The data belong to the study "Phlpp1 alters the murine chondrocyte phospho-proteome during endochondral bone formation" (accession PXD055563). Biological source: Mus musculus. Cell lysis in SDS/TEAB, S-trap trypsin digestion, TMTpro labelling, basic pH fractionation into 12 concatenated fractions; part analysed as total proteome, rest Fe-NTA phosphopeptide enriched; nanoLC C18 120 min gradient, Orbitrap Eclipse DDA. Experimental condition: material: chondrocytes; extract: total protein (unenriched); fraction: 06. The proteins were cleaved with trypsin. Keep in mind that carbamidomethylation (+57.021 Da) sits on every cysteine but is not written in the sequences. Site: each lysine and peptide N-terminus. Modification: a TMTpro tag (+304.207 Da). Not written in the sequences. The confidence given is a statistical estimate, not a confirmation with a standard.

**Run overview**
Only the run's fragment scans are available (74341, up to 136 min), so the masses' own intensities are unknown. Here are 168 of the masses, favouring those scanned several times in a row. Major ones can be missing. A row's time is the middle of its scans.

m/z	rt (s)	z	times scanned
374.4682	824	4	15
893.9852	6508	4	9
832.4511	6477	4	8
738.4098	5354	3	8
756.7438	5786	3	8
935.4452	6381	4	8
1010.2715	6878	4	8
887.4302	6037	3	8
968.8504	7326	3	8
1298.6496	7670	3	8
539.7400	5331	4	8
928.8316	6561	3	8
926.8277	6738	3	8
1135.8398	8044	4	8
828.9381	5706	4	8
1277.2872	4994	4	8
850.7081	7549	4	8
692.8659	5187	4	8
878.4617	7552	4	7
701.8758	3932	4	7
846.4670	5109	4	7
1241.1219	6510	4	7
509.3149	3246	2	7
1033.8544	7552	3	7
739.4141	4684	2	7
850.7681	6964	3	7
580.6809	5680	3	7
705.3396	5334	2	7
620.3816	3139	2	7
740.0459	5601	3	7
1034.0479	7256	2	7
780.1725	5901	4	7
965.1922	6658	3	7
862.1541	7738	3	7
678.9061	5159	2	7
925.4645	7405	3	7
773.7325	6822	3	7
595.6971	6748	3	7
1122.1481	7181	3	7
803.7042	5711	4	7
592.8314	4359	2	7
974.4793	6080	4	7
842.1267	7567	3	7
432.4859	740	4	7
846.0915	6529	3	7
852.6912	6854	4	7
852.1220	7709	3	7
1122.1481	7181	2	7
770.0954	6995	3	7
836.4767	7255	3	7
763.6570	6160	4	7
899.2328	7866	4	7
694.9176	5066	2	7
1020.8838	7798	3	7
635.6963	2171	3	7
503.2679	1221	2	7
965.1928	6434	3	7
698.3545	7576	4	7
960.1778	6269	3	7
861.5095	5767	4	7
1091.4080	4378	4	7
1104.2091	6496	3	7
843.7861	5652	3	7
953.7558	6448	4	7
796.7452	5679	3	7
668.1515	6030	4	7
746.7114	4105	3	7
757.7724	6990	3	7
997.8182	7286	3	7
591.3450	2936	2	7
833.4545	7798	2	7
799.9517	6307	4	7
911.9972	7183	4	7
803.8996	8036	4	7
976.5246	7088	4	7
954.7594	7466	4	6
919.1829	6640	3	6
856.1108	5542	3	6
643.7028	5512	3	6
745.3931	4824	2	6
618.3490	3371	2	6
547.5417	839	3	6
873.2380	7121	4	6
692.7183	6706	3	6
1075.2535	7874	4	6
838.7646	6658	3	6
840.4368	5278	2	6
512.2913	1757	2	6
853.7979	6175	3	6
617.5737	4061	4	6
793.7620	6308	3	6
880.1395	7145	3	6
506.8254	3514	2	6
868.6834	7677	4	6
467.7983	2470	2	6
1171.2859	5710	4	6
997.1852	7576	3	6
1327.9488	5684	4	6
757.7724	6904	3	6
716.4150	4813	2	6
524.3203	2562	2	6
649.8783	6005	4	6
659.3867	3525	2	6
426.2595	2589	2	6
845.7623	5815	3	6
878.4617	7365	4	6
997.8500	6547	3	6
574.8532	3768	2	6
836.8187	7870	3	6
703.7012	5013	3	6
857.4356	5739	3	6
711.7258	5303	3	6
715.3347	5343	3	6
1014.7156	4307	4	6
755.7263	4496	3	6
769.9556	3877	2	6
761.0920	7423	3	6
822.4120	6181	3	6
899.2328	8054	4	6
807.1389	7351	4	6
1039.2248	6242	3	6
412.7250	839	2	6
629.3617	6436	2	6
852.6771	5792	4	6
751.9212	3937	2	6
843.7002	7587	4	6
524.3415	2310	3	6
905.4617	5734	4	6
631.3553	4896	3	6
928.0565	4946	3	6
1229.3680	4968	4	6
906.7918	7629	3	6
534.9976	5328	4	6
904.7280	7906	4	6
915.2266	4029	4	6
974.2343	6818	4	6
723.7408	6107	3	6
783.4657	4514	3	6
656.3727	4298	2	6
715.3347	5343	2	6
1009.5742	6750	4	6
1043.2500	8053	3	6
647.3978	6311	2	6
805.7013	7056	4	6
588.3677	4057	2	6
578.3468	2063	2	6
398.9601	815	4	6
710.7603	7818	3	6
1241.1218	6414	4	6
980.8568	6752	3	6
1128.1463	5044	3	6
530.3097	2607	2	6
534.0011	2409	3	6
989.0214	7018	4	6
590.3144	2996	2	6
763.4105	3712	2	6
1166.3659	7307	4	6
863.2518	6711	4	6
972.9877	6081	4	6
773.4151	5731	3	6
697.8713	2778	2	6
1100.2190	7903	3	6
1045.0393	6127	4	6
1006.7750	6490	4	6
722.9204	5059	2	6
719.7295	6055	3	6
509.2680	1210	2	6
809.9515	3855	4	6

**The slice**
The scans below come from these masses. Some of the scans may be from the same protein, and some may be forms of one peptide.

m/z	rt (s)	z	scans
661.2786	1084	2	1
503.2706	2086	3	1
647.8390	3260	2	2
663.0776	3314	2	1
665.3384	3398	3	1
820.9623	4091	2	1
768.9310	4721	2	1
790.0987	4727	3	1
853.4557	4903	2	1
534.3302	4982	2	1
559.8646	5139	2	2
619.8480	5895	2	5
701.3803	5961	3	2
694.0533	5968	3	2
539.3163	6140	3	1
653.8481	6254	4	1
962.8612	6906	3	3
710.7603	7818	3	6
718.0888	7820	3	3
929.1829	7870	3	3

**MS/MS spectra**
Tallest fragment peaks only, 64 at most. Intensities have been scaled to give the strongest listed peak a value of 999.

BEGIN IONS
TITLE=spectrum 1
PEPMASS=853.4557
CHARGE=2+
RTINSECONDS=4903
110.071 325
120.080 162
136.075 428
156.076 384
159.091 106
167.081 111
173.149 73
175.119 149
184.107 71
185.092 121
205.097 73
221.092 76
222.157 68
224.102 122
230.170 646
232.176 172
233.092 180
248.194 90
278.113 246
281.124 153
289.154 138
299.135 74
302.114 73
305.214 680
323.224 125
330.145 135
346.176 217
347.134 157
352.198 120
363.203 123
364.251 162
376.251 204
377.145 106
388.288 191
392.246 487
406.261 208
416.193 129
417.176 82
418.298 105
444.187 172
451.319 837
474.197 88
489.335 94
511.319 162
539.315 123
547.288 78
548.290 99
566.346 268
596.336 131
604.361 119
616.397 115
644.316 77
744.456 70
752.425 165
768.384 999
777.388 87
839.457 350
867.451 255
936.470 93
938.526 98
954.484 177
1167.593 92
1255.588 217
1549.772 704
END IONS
Shortlist:
1. SFGGDVSWDK (prob. 0.99)
From: Pescadillo homolog (Pes1, Q9EQ61)
Identified fragments: 120.080 is F immonium; 159.091 is W immonium; 305.214 is tag ion; 364.251 is a1; 377.145 is int FGGD; 392.246 is b1; 451.319 is y1; 511.319 is a2; 539.315 is b2; 566.346 is y2; 596.336 is b3; 752.425 is y3; 768.384 is b5; 839.457 is y4; 867.451 is b6; 936.470 is b7-18; 938.526 is y5; 954.484 is b7; 1167.593 is y8; 1255.588 is b9

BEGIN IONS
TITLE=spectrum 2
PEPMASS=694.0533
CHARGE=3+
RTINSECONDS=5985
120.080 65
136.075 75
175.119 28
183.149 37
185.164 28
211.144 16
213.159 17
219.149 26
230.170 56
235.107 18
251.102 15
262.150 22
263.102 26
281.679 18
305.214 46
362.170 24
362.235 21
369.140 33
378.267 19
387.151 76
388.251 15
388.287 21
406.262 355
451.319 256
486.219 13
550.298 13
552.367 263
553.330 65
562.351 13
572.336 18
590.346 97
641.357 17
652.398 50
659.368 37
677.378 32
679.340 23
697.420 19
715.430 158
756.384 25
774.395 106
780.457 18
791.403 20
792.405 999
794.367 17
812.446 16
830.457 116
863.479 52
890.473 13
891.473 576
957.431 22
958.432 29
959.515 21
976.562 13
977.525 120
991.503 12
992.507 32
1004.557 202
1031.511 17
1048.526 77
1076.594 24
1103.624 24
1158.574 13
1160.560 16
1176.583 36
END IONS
Shortlist:
1. TPSSDVLVFDYTK (prob. 0.99)
From: Histone-binding protein RBBP4 (Rbbp4, Q60972) (or a close relative)
Identified fragments: 120.080 is F immonium; 136.075 is Y immonium; 185.164 is int VL-28; 213.159 is int VL; 235.107 is int FD-28; 263.102 is int FD; 305.214 is tag ion; 362.170 is int VFD; 378.267 is a1; 387.151 is int PSSD; 406.262 is b1; 451.319 is y1; 486.219 is int PSSDV; 552.367 is y2; 562.351 is a3; 572.336 is b3-18; 590.346 is b3; 659.368 is b4-18; 677.378 is b4; 697.420 is y3-18; 715.430 is y3; 774.395 is b5-18; 792.405 is b5; 812.446 is y4-18; 830.457 is y4; 863.479 is a6; 891.473 is b6; 959.515 is y5-18; 976.562 is a7; 977.525 is y5; 1004.557 is b7; 1076.594 is y6; 1103.624 is b8
Likely co-fragmented peptide: TFVQENVYDEFVER, 3+, precursor 693.68. Ions: 175.119 is y1; 550.298 is y4; 553.330 is b2; 652.398 is b3; 679.340 is y5; 780.457 is b4; 794.367 is y6; 957.431 is y7

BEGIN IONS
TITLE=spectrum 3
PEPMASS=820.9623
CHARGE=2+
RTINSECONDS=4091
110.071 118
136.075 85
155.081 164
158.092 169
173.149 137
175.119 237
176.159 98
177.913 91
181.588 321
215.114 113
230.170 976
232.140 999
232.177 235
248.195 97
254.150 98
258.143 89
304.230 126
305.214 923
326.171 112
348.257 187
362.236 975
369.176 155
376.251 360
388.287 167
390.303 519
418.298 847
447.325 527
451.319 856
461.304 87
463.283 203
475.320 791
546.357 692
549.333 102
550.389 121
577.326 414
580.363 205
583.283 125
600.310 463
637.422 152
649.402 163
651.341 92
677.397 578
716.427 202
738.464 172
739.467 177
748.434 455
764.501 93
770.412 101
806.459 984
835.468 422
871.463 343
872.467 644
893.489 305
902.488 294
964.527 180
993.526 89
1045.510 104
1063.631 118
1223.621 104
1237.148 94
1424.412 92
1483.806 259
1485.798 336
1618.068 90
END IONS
Shortlist:
1. LQMASPEEK (prob. 0.99)
From: PCI domain-containing protein 2 (Pcid2, Q8BFV2)
Identified fragments: 305.214 is tag ion; 390.303 is a1; 418.298 is b1; 451.319 is y1; 546.357 is b2; 580.363 is y2; 649.402 is a3; 677.397 is b3; 748.434 is b4; 806.459 is y4; 835.468 is b5; 893.489 is y5; 964.527 is y6; 1223.621 is y8

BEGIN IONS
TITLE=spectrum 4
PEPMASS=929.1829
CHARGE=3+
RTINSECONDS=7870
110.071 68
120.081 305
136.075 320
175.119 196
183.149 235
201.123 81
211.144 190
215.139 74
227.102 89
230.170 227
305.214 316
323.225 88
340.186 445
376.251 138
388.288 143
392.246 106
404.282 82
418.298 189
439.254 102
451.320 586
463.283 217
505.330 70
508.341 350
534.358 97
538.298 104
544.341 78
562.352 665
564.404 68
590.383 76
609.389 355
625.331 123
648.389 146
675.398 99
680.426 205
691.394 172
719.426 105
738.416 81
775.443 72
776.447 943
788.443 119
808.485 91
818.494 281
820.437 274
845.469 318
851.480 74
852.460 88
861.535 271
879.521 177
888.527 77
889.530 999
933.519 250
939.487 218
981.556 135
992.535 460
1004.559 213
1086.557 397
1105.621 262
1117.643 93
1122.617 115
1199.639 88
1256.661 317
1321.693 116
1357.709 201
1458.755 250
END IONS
Shortlist:
1. LTEAGIPLEVTTGIFSNISSIYR (prob. 0.99)
From: FYVE, RhoGEF and PH domain-containing protein 3 (Fgd3, O88842)
Identified fragments: 120.081 is F immonium; 136.075 is Y immonium; 175.119 is y1; 305.214 is tag ion; 340.186 is int PLE; 418.298 is b1; 439.254 is int PLEV; 538.298 is y4; 625.331 is y5; 648.389 is b3; 719.426 is b4; 738.416 is y6; 776.447 is b5; 852.460 is y7; 861.535 is a6; 889.530 is b6; 939.487 is y8; 1086.557 is y9; 1199.639 is y10; 1256.661 is y11; 1357.709 is y12; 1458.755 is y13

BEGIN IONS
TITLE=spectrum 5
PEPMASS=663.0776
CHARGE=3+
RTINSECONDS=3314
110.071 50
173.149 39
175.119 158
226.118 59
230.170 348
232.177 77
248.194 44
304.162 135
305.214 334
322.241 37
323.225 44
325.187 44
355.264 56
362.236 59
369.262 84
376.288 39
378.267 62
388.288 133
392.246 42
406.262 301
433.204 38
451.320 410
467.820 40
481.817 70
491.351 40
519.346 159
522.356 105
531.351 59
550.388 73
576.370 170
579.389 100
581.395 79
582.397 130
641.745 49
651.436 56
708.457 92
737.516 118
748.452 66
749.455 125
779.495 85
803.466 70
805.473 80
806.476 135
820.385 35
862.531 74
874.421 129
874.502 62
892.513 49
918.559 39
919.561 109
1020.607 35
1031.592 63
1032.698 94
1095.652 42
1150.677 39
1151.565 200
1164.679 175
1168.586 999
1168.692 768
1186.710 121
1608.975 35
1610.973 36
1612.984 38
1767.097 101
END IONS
Shortlist:
1. KPQVM[Oxidation]AGTVK (prob. 0.90)
From: Pescadillo homolog (Pes1, Q9EQ61)
Identified fragments: 305.214 is tag ion; 369.262 is b1^2; 451.320 is y1; 481.817 is b3^2; 531.351 is b4^2; 550.388 is y2; 641.745 is precursor-64^3; 651.436 is y3; 708.457 is y4; 737.516 is b1; 779.495 is y5; 862.531 is y6-64; 1186.710 is y9-64

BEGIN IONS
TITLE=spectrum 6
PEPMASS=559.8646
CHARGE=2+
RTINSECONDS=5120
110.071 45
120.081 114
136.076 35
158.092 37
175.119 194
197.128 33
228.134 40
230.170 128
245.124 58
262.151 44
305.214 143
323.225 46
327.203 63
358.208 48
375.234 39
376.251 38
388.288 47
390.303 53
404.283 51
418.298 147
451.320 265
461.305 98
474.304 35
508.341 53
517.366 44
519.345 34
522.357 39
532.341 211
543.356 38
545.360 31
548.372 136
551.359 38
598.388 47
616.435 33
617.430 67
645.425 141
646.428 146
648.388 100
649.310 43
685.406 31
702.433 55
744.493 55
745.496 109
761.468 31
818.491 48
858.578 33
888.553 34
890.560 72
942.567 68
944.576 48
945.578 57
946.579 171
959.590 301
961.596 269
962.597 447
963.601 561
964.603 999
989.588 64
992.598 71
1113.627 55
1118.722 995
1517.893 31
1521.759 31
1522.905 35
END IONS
Shortlist:
1. INIVLSR (prob. 0.95)
From: Dihydrofolate reductase (Dhfr, P00375) (or a close relative)
Identified fragments: 158.092 is y1-17; 175.119 is y1; 245.124 is y2-17; 262.151 is y2; 305.214 is tag ion; 358.208 is y3-17; 375.234 is y3; 390.303 is a1; 418.298 is b1; 474.304 is y4; 532.341 is b2; 617.430 is a3; 645.425 is b3; 744.493 is b4; 1118.722 is precursor

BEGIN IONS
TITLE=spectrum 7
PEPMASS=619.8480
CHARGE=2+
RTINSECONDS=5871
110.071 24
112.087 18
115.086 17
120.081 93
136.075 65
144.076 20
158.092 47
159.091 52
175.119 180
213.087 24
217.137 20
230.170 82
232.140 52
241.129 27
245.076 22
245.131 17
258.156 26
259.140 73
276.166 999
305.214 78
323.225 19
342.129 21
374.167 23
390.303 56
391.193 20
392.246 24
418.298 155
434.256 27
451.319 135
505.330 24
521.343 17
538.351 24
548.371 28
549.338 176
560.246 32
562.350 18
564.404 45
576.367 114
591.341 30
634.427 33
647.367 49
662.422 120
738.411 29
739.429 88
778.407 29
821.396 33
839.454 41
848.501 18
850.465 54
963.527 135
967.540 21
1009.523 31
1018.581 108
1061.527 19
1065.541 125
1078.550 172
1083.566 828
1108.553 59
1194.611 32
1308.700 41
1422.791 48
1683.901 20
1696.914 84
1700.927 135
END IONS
Shortlist:
1. LMIWDTR (prob. 0.90)
2. IMIWDTR (prob. 0.05)
Leucine and isoleucine cannot be told apart here.
From: Histone-binding protein RBBP4 (Rbbp4, Q60972) (or a close relative)
Identified fragments under the best match: 112.087 is R-17 immonium; 158.092 is y1-17; 159.091 is W immonium; 175.119 is y1; 217.137 is int MI-28; 245.131 is int MI; 258.156 is y2-18; 259.140 is y2-17; 276.166 is y2; 305.214 is tag ion; 374.167 is y3-17; 390.303 is a1; 391.193 is y3; 418.298 is b1; 521.343 is a2; 549.338 is b2; 560.246 is y4-17; 634.427 is a3; 662.422 is b3; 821.396 is y6; 848.501 is b4; 963.527 is b5

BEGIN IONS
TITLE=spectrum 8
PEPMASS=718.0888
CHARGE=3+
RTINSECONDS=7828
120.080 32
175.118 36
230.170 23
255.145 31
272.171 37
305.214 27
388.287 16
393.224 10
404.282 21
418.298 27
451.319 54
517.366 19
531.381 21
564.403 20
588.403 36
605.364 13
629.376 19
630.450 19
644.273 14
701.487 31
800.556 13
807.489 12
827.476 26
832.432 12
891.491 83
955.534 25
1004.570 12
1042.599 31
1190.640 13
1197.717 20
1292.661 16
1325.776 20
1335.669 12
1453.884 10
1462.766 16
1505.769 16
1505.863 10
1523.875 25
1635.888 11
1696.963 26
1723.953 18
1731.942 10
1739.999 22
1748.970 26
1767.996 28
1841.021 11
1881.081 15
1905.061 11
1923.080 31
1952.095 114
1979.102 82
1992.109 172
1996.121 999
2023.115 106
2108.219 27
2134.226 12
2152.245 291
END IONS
Shortlist:
1. VLLAVFVEQPTPFLPR, carrying a sodium ion in place of a proton (+21.982 Da) at an undetermined site (prob. 0.90)
From: Multifunctional procollagen lysine hydroxylase and glycosyltransferase LH3 (Plod3, Q9R0E1)
Identified fragments: 120.080 is F immonium; 175.118 is y1; 255.145 is y2-17; 272.171 is y2; 305.214 is tag ion; 404.282 is b1; 517.366 is b2; 629.376 is y5; 630.450 is b3; 701.487 is b4; 800.556 is b5; 827.476 is y7; 955.534 is y8; 1197.717 is b8; 1325.776 is b9; 1335.669 is y11-17; 1505.769 is y13-17; 1505.863 is b11-18; 1523.875 is b11; 1635.888 is y14; 1731.942 is y15-17; 1739.999 is a13; 1748.970 is y15; 1767.996 is b13; 1881.081 is b14; 2152.245 is precursor

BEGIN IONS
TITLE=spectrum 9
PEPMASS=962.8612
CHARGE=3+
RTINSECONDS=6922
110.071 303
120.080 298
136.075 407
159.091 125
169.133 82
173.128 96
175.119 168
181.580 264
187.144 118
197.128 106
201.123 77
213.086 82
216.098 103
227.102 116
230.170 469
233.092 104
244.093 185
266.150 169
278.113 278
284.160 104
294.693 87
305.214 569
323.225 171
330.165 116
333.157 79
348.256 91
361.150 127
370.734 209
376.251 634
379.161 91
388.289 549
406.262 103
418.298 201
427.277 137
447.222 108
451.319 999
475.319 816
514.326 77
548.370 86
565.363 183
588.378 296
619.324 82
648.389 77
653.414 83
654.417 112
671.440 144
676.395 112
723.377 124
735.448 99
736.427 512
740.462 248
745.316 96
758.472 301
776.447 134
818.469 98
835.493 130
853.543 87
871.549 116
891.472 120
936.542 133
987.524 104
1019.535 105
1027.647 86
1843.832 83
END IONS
Shortlist:
1. AVPVSIVGIFSYDGAQDQFHK (prob. 0.90)
From: Selenocysteine insertion sequence-binding protein 2 (Secisbp2, Q3U1C4)
Identified fragments: 110.071 is H immonium; 120.080 is F immonium; 136.075 is Y immonium; 244.093 is int DGA; 266.150 is int PVS-18; 284.160 is int PVS; 294.693 is y2^2; 305.214 is tag ion; 348.256 is a1; 376.251 is b1; 451.319 is y1; 475.319 is b2; 588.378 is y2; 671.440 is b4; 735.448 is y3; 740.462 is b5-18; 758.472 is b5; 853.543 is b6-18; 871.549 is b6; 1027.647 is b8

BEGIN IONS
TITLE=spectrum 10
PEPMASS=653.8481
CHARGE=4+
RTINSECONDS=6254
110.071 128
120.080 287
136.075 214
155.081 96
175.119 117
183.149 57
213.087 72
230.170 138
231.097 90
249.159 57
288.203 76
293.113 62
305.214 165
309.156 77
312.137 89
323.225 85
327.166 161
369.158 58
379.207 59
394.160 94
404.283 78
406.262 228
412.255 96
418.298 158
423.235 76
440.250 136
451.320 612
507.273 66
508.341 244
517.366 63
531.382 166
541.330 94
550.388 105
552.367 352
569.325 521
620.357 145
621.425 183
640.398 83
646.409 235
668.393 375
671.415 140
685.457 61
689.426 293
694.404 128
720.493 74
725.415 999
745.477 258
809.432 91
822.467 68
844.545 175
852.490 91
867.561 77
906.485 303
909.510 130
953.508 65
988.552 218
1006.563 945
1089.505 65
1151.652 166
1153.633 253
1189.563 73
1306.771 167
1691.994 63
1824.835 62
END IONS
Shortlist:
1. TYVGPMTEYLFPGYHTK (prob. 0.99)
From: Multifunctional procollagen lysine hydroxylase and glycosyltransferase LH3 (Plod3, Q9R0E1)
Identified fragments: 110.071 is H immonium; 120.080 is F immonium; 136.075 is Y immonium; 155.081 is int GP; 213.087 is int TE-18; 231.097 is int TE; 293.113 is int EY; 305.214 is tag ion; 394.160 is int TEY; 406.262 is b1; 451.320 is y1; 541.330 is a2; 552.367 is y2; 569.325 is b2; 640.398 is a3; 668.393 is b3; 671.415 is y3-18; 689.426 is y3; 725.415 is b4; 822.467 is b5; 852.490 is y4; 909.510 is y5; 953.508 is b6; 988.552 is y6-18; 1006.563 is y6; 1153.633 is y7

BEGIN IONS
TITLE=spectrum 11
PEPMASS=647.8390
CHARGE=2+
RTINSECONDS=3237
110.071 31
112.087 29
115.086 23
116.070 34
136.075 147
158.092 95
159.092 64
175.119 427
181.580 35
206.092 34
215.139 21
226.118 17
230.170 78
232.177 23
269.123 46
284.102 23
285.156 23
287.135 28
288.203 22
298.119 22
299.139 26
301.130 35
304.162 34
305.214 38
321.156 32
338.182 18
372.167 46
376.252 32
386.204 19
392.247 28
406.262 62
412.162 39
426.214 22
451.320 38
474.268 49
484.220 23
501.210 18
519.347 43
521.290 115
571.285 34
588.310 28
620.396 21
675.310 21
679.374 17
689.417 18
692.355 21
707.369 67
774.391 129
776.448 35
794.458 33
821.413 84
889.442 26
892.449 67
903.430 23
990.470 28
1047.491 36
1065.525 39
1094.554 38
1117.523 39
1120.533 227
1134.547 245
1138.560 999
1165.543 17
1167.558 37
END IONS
Shortlist:
1. SEWNAVER (prob. 0.99)
From: Pescadillo homolog (Pes1, Q9EQ61)
Identified fragments: 112.087 is R-17 immonium; 158.092 is y1-17; 159.092 is W immonium; 175.119 is y1; 285.156 is int NAV; 287.135 is y2-17; 304.162 is y2; 305.214 is tag ion; 372.167 is int WNA; 386.204 is y3-17; 392.247 is b1; 474.268 is y4; 501.210 is int EWNA; 521.290 is b2; 571.285 is y5-17; 588.310 is y5; 679.374 is a3; 707.369 is b3; 774.391 is y6; 821.413 is b4; 892.449 is b5; 903.430 is y7
Likely co-fragmented peptide: TITSSYYR, 2+, precursor 647.85. Ions: 338.182 is y2; 519.347 is b2; 620.396 is b3; 675.310 is y5; 794.458 is b5; 889.442 is y7

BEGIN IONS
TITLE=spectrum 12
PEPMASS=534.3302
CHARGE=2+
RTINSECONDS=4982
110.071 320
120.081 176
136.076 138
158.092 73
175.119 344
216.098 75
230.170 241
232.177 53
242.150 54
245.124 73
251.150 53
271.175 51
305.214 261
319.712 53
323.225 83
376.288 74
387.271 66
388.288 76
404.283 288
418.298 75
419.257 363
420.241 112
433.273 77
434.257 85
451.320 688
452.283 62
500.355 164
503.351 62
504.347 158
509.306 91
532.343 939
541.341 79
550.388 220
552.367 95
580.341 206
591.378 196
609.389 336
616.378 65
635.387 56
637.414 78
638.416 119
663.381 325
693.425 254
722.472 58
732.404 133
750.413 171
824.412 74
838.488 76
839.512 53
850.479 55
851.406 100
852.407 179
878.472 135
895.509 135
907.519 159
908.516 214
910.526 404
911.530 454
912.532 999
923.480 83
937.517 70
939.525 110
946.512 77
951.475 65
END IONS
Shortlist:
1. FGALISR (prob. 0.90)
From: Proline-, glutamic acid- and leucine-rich protein 1 (Pelp1, Q9DBD5)
Identified fragments: 120.081 is F immonium; 158.092 is y1-17; 175.119 is y1; 245.124 is y2-17; 271.175 is y5-18^2; 305.214 is tag ion; 452.283 is b1; 509.306 is b2; 541.341 is y5-18; 580.341 is b3; 616.378 is y6; 693.425 is b4
Likely co-fragmented peptide: NLMSQLGTK, 3+, precursor 533.98. Ions: 451.320 is y1; 532.343 is b2; 552.367 is y2; 609.389 is y3; 663.381 is b3; 722.472 is y4; 750.413 is b4; 878.472 is b5

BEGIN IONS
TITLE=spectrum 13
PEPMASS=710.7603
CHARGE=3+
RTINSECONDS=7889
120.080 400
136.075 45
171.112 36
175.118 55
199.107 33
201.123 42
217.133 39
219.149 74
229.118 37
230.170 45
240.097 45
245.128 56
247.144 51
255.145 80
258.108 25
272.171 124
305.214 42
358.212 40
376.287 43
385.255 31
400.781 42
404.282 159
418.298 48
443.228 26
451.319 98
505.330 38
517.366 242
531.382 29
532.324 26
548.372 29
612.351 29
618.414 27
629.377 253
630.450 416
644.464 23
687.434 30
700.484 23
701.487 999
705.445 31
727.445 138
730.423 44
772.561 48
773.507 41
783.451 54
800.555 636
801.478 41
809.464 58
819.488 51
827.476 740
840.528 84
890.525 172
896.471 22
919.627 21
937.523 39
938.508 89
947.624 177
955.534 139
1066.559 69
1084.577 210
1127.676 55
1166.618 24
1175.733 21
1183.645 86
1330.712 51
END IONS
Relative to scan 8, this peptide measures about 21.99 Da lighter. Recurring here: scan 8's b3, b4, b5, y1, y2, y5, y7 and y8. Moved by the same mass: scan 8's b8 to 1175.733.
Shortlist:
1. VLLAVFVEQPTPFLPR (prob. 0.99)
From: Multifunctional procollagen lysine hydroxylase and glycosyltransferase LH3 (Plod3, Q9R0E1)
Identified fragments: 120.080 is F immonium; 171.112 is int AV; 175.118 is y1; 199.107 is int PT; 201.123 is int VE-28; 217.133 is int PF-28; 219.149 is int VF-28; 229.118 is int VE; 240.097 is int EQ-18; 245.128 is int PF; 247.144 is int VF; 255.145 is y2-17; 258.108 is int EQ; 272.171 is y2; 305.214 is tag ion; 358.212 is int PFL; 376.287 is a1; 385.255 is y3; 404.282 is b1; 443.228 is int PTPF; 517.366 is b2; 532.324 is y4; 612.351 is y5-17; 629.377 is y5; 630.450 is b3; 701.487 is b4; 730.423 is y6; 772.561 is a5; 800.555 is b5; 809.464 is y7-18; 827.476 is y7; 919.627 is a6; 937.523 is y8-18; 938.508 is y8-17; 947.624 is b6; 955.534 is y8; 1066.559 is y9-18; 1084.577 is y9; 1166.618 is y10-17; 1175.733 is b8; 1183.645 is y10; 1330.712 is y11

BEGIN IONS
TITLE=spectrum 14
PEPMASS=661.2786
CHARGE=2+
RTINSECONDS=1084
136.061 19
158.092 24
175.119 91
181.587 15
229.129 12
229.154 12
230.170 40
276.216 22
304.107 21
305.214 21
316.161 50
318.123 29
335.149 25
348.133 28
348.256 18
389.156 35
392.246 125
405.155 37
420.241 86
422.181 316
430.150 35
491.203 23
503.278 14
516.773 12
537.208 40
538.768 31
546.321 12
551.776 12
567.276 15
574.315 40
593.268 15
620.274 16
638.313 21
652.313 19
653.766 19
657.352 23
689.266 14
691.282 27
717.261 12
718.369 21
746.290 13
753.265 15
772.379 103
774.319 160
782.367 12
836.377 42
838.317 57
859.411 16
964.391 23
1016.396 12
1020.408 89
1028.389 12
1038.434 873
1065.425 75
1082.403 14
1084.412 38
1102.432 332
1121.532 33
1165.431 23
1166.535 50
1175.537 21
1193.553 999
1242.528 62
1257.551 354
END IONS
Shortlist:
1. DM[Oxidation]AM[Oxidation]DSCR (prob. 0.99)
From: Multifunctional procollagen lysine hydroxylase and glycosyltransferase LH3 (Plod3, Q9R0E1)
Identified fragments: 158.092 is y1-17; 175.119 is y1; 305.214 is tag ion; 318.123 is y2-17; 335.149 is y2; 392.246 is a1; 405.155 is y3-17; 420.241 is b1; 422.181 is y3; 503.278 is b2-64; 537.208 is y4; 567.276 is b2; 574.315 is b3-64; 638.313 is b3; 691.282 is y6-64; 836.377 is b5-64; 838.317 is y7-64

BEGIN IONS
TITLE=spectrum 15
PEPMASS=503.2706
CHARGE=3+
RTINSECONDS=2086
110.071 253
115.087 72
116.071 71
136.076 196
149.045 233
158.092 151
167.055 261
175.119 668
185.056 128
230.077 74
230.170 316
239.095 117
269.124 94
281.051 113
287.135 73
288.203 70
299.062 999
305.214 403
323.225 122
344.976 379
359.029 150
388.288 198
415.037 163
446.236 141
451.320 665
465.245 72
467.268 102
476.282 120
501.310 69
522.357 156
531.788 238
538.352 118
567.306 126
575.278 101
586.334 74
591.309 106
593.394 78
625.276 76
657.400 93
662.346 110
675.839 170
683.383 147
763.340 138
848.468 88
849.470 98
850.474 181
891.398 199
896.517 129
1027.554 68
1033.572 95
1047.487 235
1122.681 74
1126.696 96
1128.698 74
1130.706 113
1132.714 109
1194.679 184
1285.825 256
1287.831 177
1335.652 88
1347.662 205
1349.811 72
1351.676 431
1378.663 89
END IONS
Shortlist:
1. RGVGAGMEAAER (prob. 0.99)
From: Huntingtin-interacting protein 1 (Hip1, Q8VD75)
Identified fragments: 158.092 is y1-17; 175.119 is y1; 287.135 is y2-17; 305.214 is tag ion; 446.236 is y4; 467.268 is b7^2; 501.310 is b2-17; 531.788 is b8^2; 567.306 is b9^2; 575.278 is y5; 657.400 is b4-17; 763.340 is y7; 891.398 is y9; 1047.487 is y11

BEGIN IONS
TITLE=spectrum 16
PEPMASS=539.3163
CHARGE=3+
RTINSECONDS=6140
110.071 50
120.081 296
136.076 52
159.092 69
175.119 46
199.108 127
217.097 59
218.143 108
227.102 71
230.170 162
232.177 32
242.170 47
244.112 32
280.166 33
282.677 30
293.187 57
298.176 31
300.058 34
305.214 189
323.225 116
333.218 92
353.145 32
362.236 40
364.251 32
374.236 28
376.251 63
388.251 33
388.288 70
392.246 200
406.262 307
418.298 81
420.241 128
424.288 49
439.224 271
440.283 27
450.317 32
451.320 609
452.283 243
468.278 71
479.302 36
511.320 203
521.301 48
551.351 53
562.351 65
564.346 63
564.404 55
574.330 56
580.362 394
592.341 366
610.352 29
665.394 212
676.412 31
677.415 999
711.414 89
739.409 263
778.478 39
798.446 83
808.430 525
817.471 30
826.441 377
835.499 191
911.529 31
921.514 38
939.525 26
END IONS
Shortlist:
1. TWFSIPEK (prob. 0.99)
From: Dihydrofolate reductase (Dhfr, P00375)
Identified fragments: 120.081 is F immonium; 159.092 is W immonium; 199.108 is int PE-28; 227.102 is int PE; 280.166 is int SIP-18; 298.176 is int SIP; 305.214 is tag ion; 406.262 is b1; 451.320 is y1; 562.351 is y2-18; 564.346 is a2; 574.330 is b2-18; 580.362 is y2; 592.341 is b2; 677.415 is y3; 711.414 is a3; 739.409 is b3; 798.446 is a4; 808.430 is b4-18; 826.441 is b4; 911.529 is a5; 921.514 is b5-18; 939.525 is b5

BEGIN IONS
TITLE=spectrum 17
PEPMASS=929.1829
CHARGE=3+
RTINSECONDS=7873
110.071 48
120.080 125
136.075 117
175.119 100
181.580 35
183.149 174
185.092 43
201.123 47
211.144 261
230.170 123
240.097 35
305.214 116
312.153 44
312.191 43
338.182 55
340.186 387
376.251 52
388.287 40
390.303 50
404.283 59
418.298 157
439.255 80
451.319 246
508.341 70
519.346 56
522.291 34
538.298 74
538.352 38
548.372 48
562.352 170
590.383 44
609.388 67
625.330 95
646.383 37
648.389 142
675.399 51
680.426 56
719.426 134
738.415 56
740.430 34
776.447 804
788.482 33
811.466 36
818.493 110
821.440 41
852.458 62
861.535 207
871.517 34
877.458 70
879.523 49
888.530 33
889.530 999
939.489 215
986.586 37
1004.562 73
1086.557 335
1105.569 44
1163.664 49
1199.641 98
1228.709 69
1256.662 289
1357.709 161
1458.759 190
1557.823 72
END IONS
Same precursor as scan 4 and at about the same time. The peaks in common include scan 4's y6, y7, y8, y9, y10, y11, y12 and y13.
Shortlist:
1. LTEAGIPLEVTTGIFSNISSIYR (prob. 0.99)
From: FYVE, RhoGEF and PH domain-containing protein 3 (Fgd3, O88842)
Identified fragments: 120.080 is F immonium; 136.075 is Y immonium; 175.119 is y1; 183.149 is int IP-28; 201.123 is int VT; 211.144 is int IP; 305.214 is tag ion; 338.182 is y2; 340.186 is int PLE; 390.303 is a1; 418.298 is b1; 439.255 is int PLEV; 519.346 is b2; 538.298 is y4; 625.330 is y5; 648.389 is b3; 719.426 is b4; 738.415 is y6; 776.447 is b5; 852.458 is y7; 861.535 is a6; 871.517 is b6-18; 889.530 is b6; 939.489 is y8; 986.586 is b7; 1086.557 is y9; 1199.641 is y10; 1228.709 is b9; 1256.662 is y11; 1357.709 is y12; 1458.759 is y13; 1557.823 is y14

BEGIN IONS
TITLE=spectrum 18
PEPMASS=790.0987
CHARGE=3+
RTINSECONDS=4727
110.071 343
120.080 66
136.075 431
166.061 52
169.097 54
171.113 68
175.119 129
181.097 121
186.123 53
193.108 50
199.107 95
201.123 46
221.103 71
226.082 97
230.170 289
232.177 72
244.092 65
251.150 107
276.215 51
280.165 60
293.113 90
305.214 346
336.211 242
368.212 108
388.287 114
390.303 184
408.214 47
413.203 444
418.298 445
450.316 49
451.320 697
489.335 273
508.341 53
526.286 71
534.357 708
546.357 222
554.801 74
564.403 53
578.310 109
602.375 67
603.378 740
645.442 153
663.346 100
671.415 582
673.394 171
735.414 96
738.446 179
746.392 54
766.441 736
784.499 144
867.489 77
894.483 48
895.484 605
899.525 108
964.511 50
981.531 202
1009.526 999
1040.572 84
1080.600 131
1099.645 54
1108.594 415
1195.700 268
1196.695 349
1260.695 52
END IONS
Shortlist:
1. LAGGYENVPTVDIHM[Oxidation]K (prob. 0.99)
From: Multifunctional procollagen lysine hydroxylase and glycosyltransferase LH3 (Plod3, Q9R0E1)
Identified fragments: 110.071 is H immonium; 136.075 is Y immonium; 171.113 is int PT-28; 181.097 is int PT-18; 199.107 is int PT; 201.123 is int TV; 226.082 is int EN-18; 244.092 is int EN; 251.150 is int IH; 293.113 is int YE; 305.214 is tag ion; 336.211 is y3-64^2; 368.212 is y3^2; 390.303 is a1; 413.203 is int PTVD; 418.298 is b1; 451.320 is y1; 489.335 is b2; 526.286 is int PTVDI; 534.357 is y2-64; 546.357 is b3; 603.378 is b4; 663.346 is int PTVDIH; 671.415 is y3-64; 735.414 is y3; 738.446 is a5; 766.441 is b5; 784.499 is y4-64; 867.489 is a6; 895.484 is b6; 899.525 is y5-64; 981.531 is a7; 1009.526 is b7; 1080.600 is a8; 1099.645 is y7-64; 1108.594 is b8; 1196.695 is y8-64; 1260.695 is y8

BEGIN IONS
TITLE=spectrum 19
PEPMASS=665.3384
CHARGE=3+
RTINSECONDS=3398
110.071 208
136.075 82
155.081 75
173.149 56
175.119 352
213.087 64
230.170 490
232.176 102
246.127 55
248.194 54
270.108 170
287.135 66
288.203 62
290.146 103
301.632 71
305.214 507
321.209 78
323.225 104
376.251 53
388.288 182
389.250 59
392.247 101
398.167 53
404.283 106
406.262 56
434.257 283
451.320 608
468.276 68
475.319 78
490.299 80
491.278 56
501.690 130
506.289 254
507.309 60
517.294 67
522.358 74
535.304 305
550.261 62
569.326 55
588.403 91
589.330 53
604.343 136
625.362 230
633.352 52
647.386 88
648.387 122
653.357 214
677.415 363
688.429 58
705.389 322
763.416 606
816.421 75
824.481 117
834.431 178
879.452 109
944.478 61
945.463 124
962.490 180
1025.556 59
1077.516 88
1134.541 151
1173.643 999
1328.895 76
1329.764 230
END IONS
Shortlist:
1. ETLDPGDQETNTTIR (prob. 0.99)
From: Pre-mRNA-processing factor 39 (Prpf39, E9QJV4)
Identified fragments: 175.119 is y1; 270.108 is int DPG; 288.203 is y2; 305.214 is tag ion; 389.250 is y3; 398.167 is int PGDQ; 406.262 is a1; 434.257 is b1; 490.299 is y4; 507.309 is a2; 517.294 is b2-18; 535.304 is b2; 604.343 is y5; 648.387 is b3; 705.389 is y6; 763.416 is b4; 816.421 is y7-18; 834.431 is y7; 944.478 is y8-18; 945.463 is y8-17; 962.490 is y8; 1077.516 is y9; 1134.541 is y10

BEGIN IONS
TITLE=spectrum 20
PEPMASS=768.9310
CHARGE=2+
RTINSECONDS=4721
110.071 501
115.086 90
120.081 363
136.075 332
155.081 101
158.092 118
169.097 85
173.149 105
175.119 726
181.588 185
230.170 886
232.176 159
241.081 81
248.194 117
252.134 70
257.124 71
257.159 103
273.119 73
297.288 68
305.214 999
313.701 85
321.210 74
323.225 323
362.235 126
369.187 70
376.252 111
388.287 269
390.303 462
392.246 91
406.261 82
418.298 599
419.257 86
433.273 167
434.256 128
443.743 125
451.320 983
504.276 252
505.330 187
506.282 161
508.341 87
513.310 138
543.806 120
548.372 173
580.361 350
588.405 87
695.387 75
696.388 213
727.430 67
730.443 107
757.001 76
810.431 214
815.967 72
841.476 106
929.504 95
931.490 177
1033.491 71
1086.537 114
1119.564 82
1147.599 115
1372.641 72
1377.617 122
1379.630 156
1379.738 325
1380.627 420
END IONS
Shortlist:
1. IYDNFEK (prob. 0.98)
From: Antiviral innate immune response receptor RIG-I (Rigi, Q6Q899)
Identified fragments: 120.081 is F immonium; 136.075 is Y immonium; 305.214 is tag ion; 390.303 is a1; 418.298 is b1; 451.320 is y1; 580.361 is y2; 696.388 is b3; 727.430 is y3; 810.431 is b4; 841.476 is y4; 1086.537 is b6; 1119.564 is y6

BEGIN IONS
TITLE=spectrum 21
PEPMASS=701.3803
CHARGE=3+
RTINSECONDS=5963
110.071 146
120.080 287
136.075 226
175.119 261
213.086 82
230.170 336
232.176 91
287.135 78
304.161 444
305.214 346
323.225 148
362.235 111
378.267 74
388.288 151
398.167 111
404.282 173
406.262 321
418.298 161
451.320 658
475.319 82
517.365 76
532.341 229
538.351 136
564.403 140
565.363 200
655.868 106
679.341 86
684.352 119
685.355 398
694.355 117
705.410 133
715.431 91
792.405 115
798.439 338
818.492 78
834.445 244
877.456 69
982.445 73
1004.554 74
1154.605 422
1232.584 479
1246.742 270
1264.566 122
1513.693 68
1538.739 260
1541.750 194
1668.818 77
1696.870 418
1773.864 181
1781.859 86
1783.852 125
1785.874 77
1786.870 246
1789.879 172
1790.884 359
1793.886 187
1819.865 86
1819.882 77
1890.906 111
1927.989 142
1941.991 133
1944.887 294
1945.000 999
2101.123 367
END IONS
Shortlist: none found

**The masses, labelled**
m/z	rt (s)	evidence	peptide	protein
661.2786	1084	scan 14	DM[Oxidation]AM[Oxidation]DSCR	Plod3
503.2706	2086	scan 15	RGVGAGMEAAER	Hip1
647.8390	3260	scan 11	SEWNAVER	Pes1
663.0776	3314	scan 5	KPQVM[Oxidation]AGTVK	Pes1
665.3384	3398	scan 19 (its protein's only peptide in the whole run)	ETLDPGDQETNTTIR	Prpf39 (rests on one peptide)
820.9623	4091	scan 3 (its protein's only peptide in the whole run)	LQMASPEEK	Pcid2 (rests on one peptide)
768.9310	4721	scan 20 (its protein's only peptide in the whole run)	IYDNFEK	Rigi (rests on one peptide)
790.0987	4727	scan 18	LAGGYENVPTVDIHM[Oxidation]K	Plod3
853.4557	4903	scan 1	SFGGDVSWDK	Pes1
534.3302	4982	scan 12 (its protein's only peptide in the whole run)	FGALISR	Pelp1 (rests on one peptide)
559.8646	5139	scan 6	INIVLSR	Dhfr (or a close relative)
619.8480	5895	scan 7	LMIWDTR	Rbbp4 (or a close relative)
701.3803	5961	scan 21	unassigned	-
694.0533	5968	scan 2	TPSSDVLVFDYTK	Rbbp4 (or a close relative)
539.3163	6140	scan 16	TWFSIPEK	Dhfr
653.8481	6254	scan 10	TYVGPMTEYLFPGYHTK	Plod3
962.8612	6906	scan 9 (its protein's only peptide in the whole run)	AVPVSIVGIFSYDGAQDQFHK	Secisbp2 (rests on one peptide)
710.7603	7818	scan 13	VLLAVFVEQPTPFLPR	Plod3
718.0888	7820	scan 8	VLLAVFVEQPTPFLPR plus a sodium ion in place of a proton (+21.982 Da), site not determined	Plod3
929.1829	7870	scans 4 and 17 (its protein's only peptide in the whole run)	LTEAGIPLEVTTGIFSNISSIYR	Fgd3 (rests on one peptide)

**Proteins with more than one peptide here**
- Scans 1, 5 and 11: 3 peptides of Pescadillo homolog (Pes1, Q9EQ61). These scans cover residues 99-106, 348-357 and 504-513 of its 584 residues.
- Scans 2 and 7: 2 peptides of Histone-binding protein RBBP4 (Rbbp4, Q60972). These scans cover residues 144-156 and 252-258 of its 425 residues. Each could also come from a close relative.
- Scans 6 and 16: 2 peptides of Dihydrofolate reductase (Dhfr, P00375). These scans cover residues 57-64 and 72-78 of its 187 residues. 1 of the peptides could also come from a close relative.
- Scans 8, 10, 13, 14 and 18: 4 peptides of Multifunctional procollagen lysine hydroxylase and glycosyltransferase LH3 (Plod3, Q9R0E1). These scans cover residues 301-316, 376-383, 603-618 and 632-648 of its 741 residues.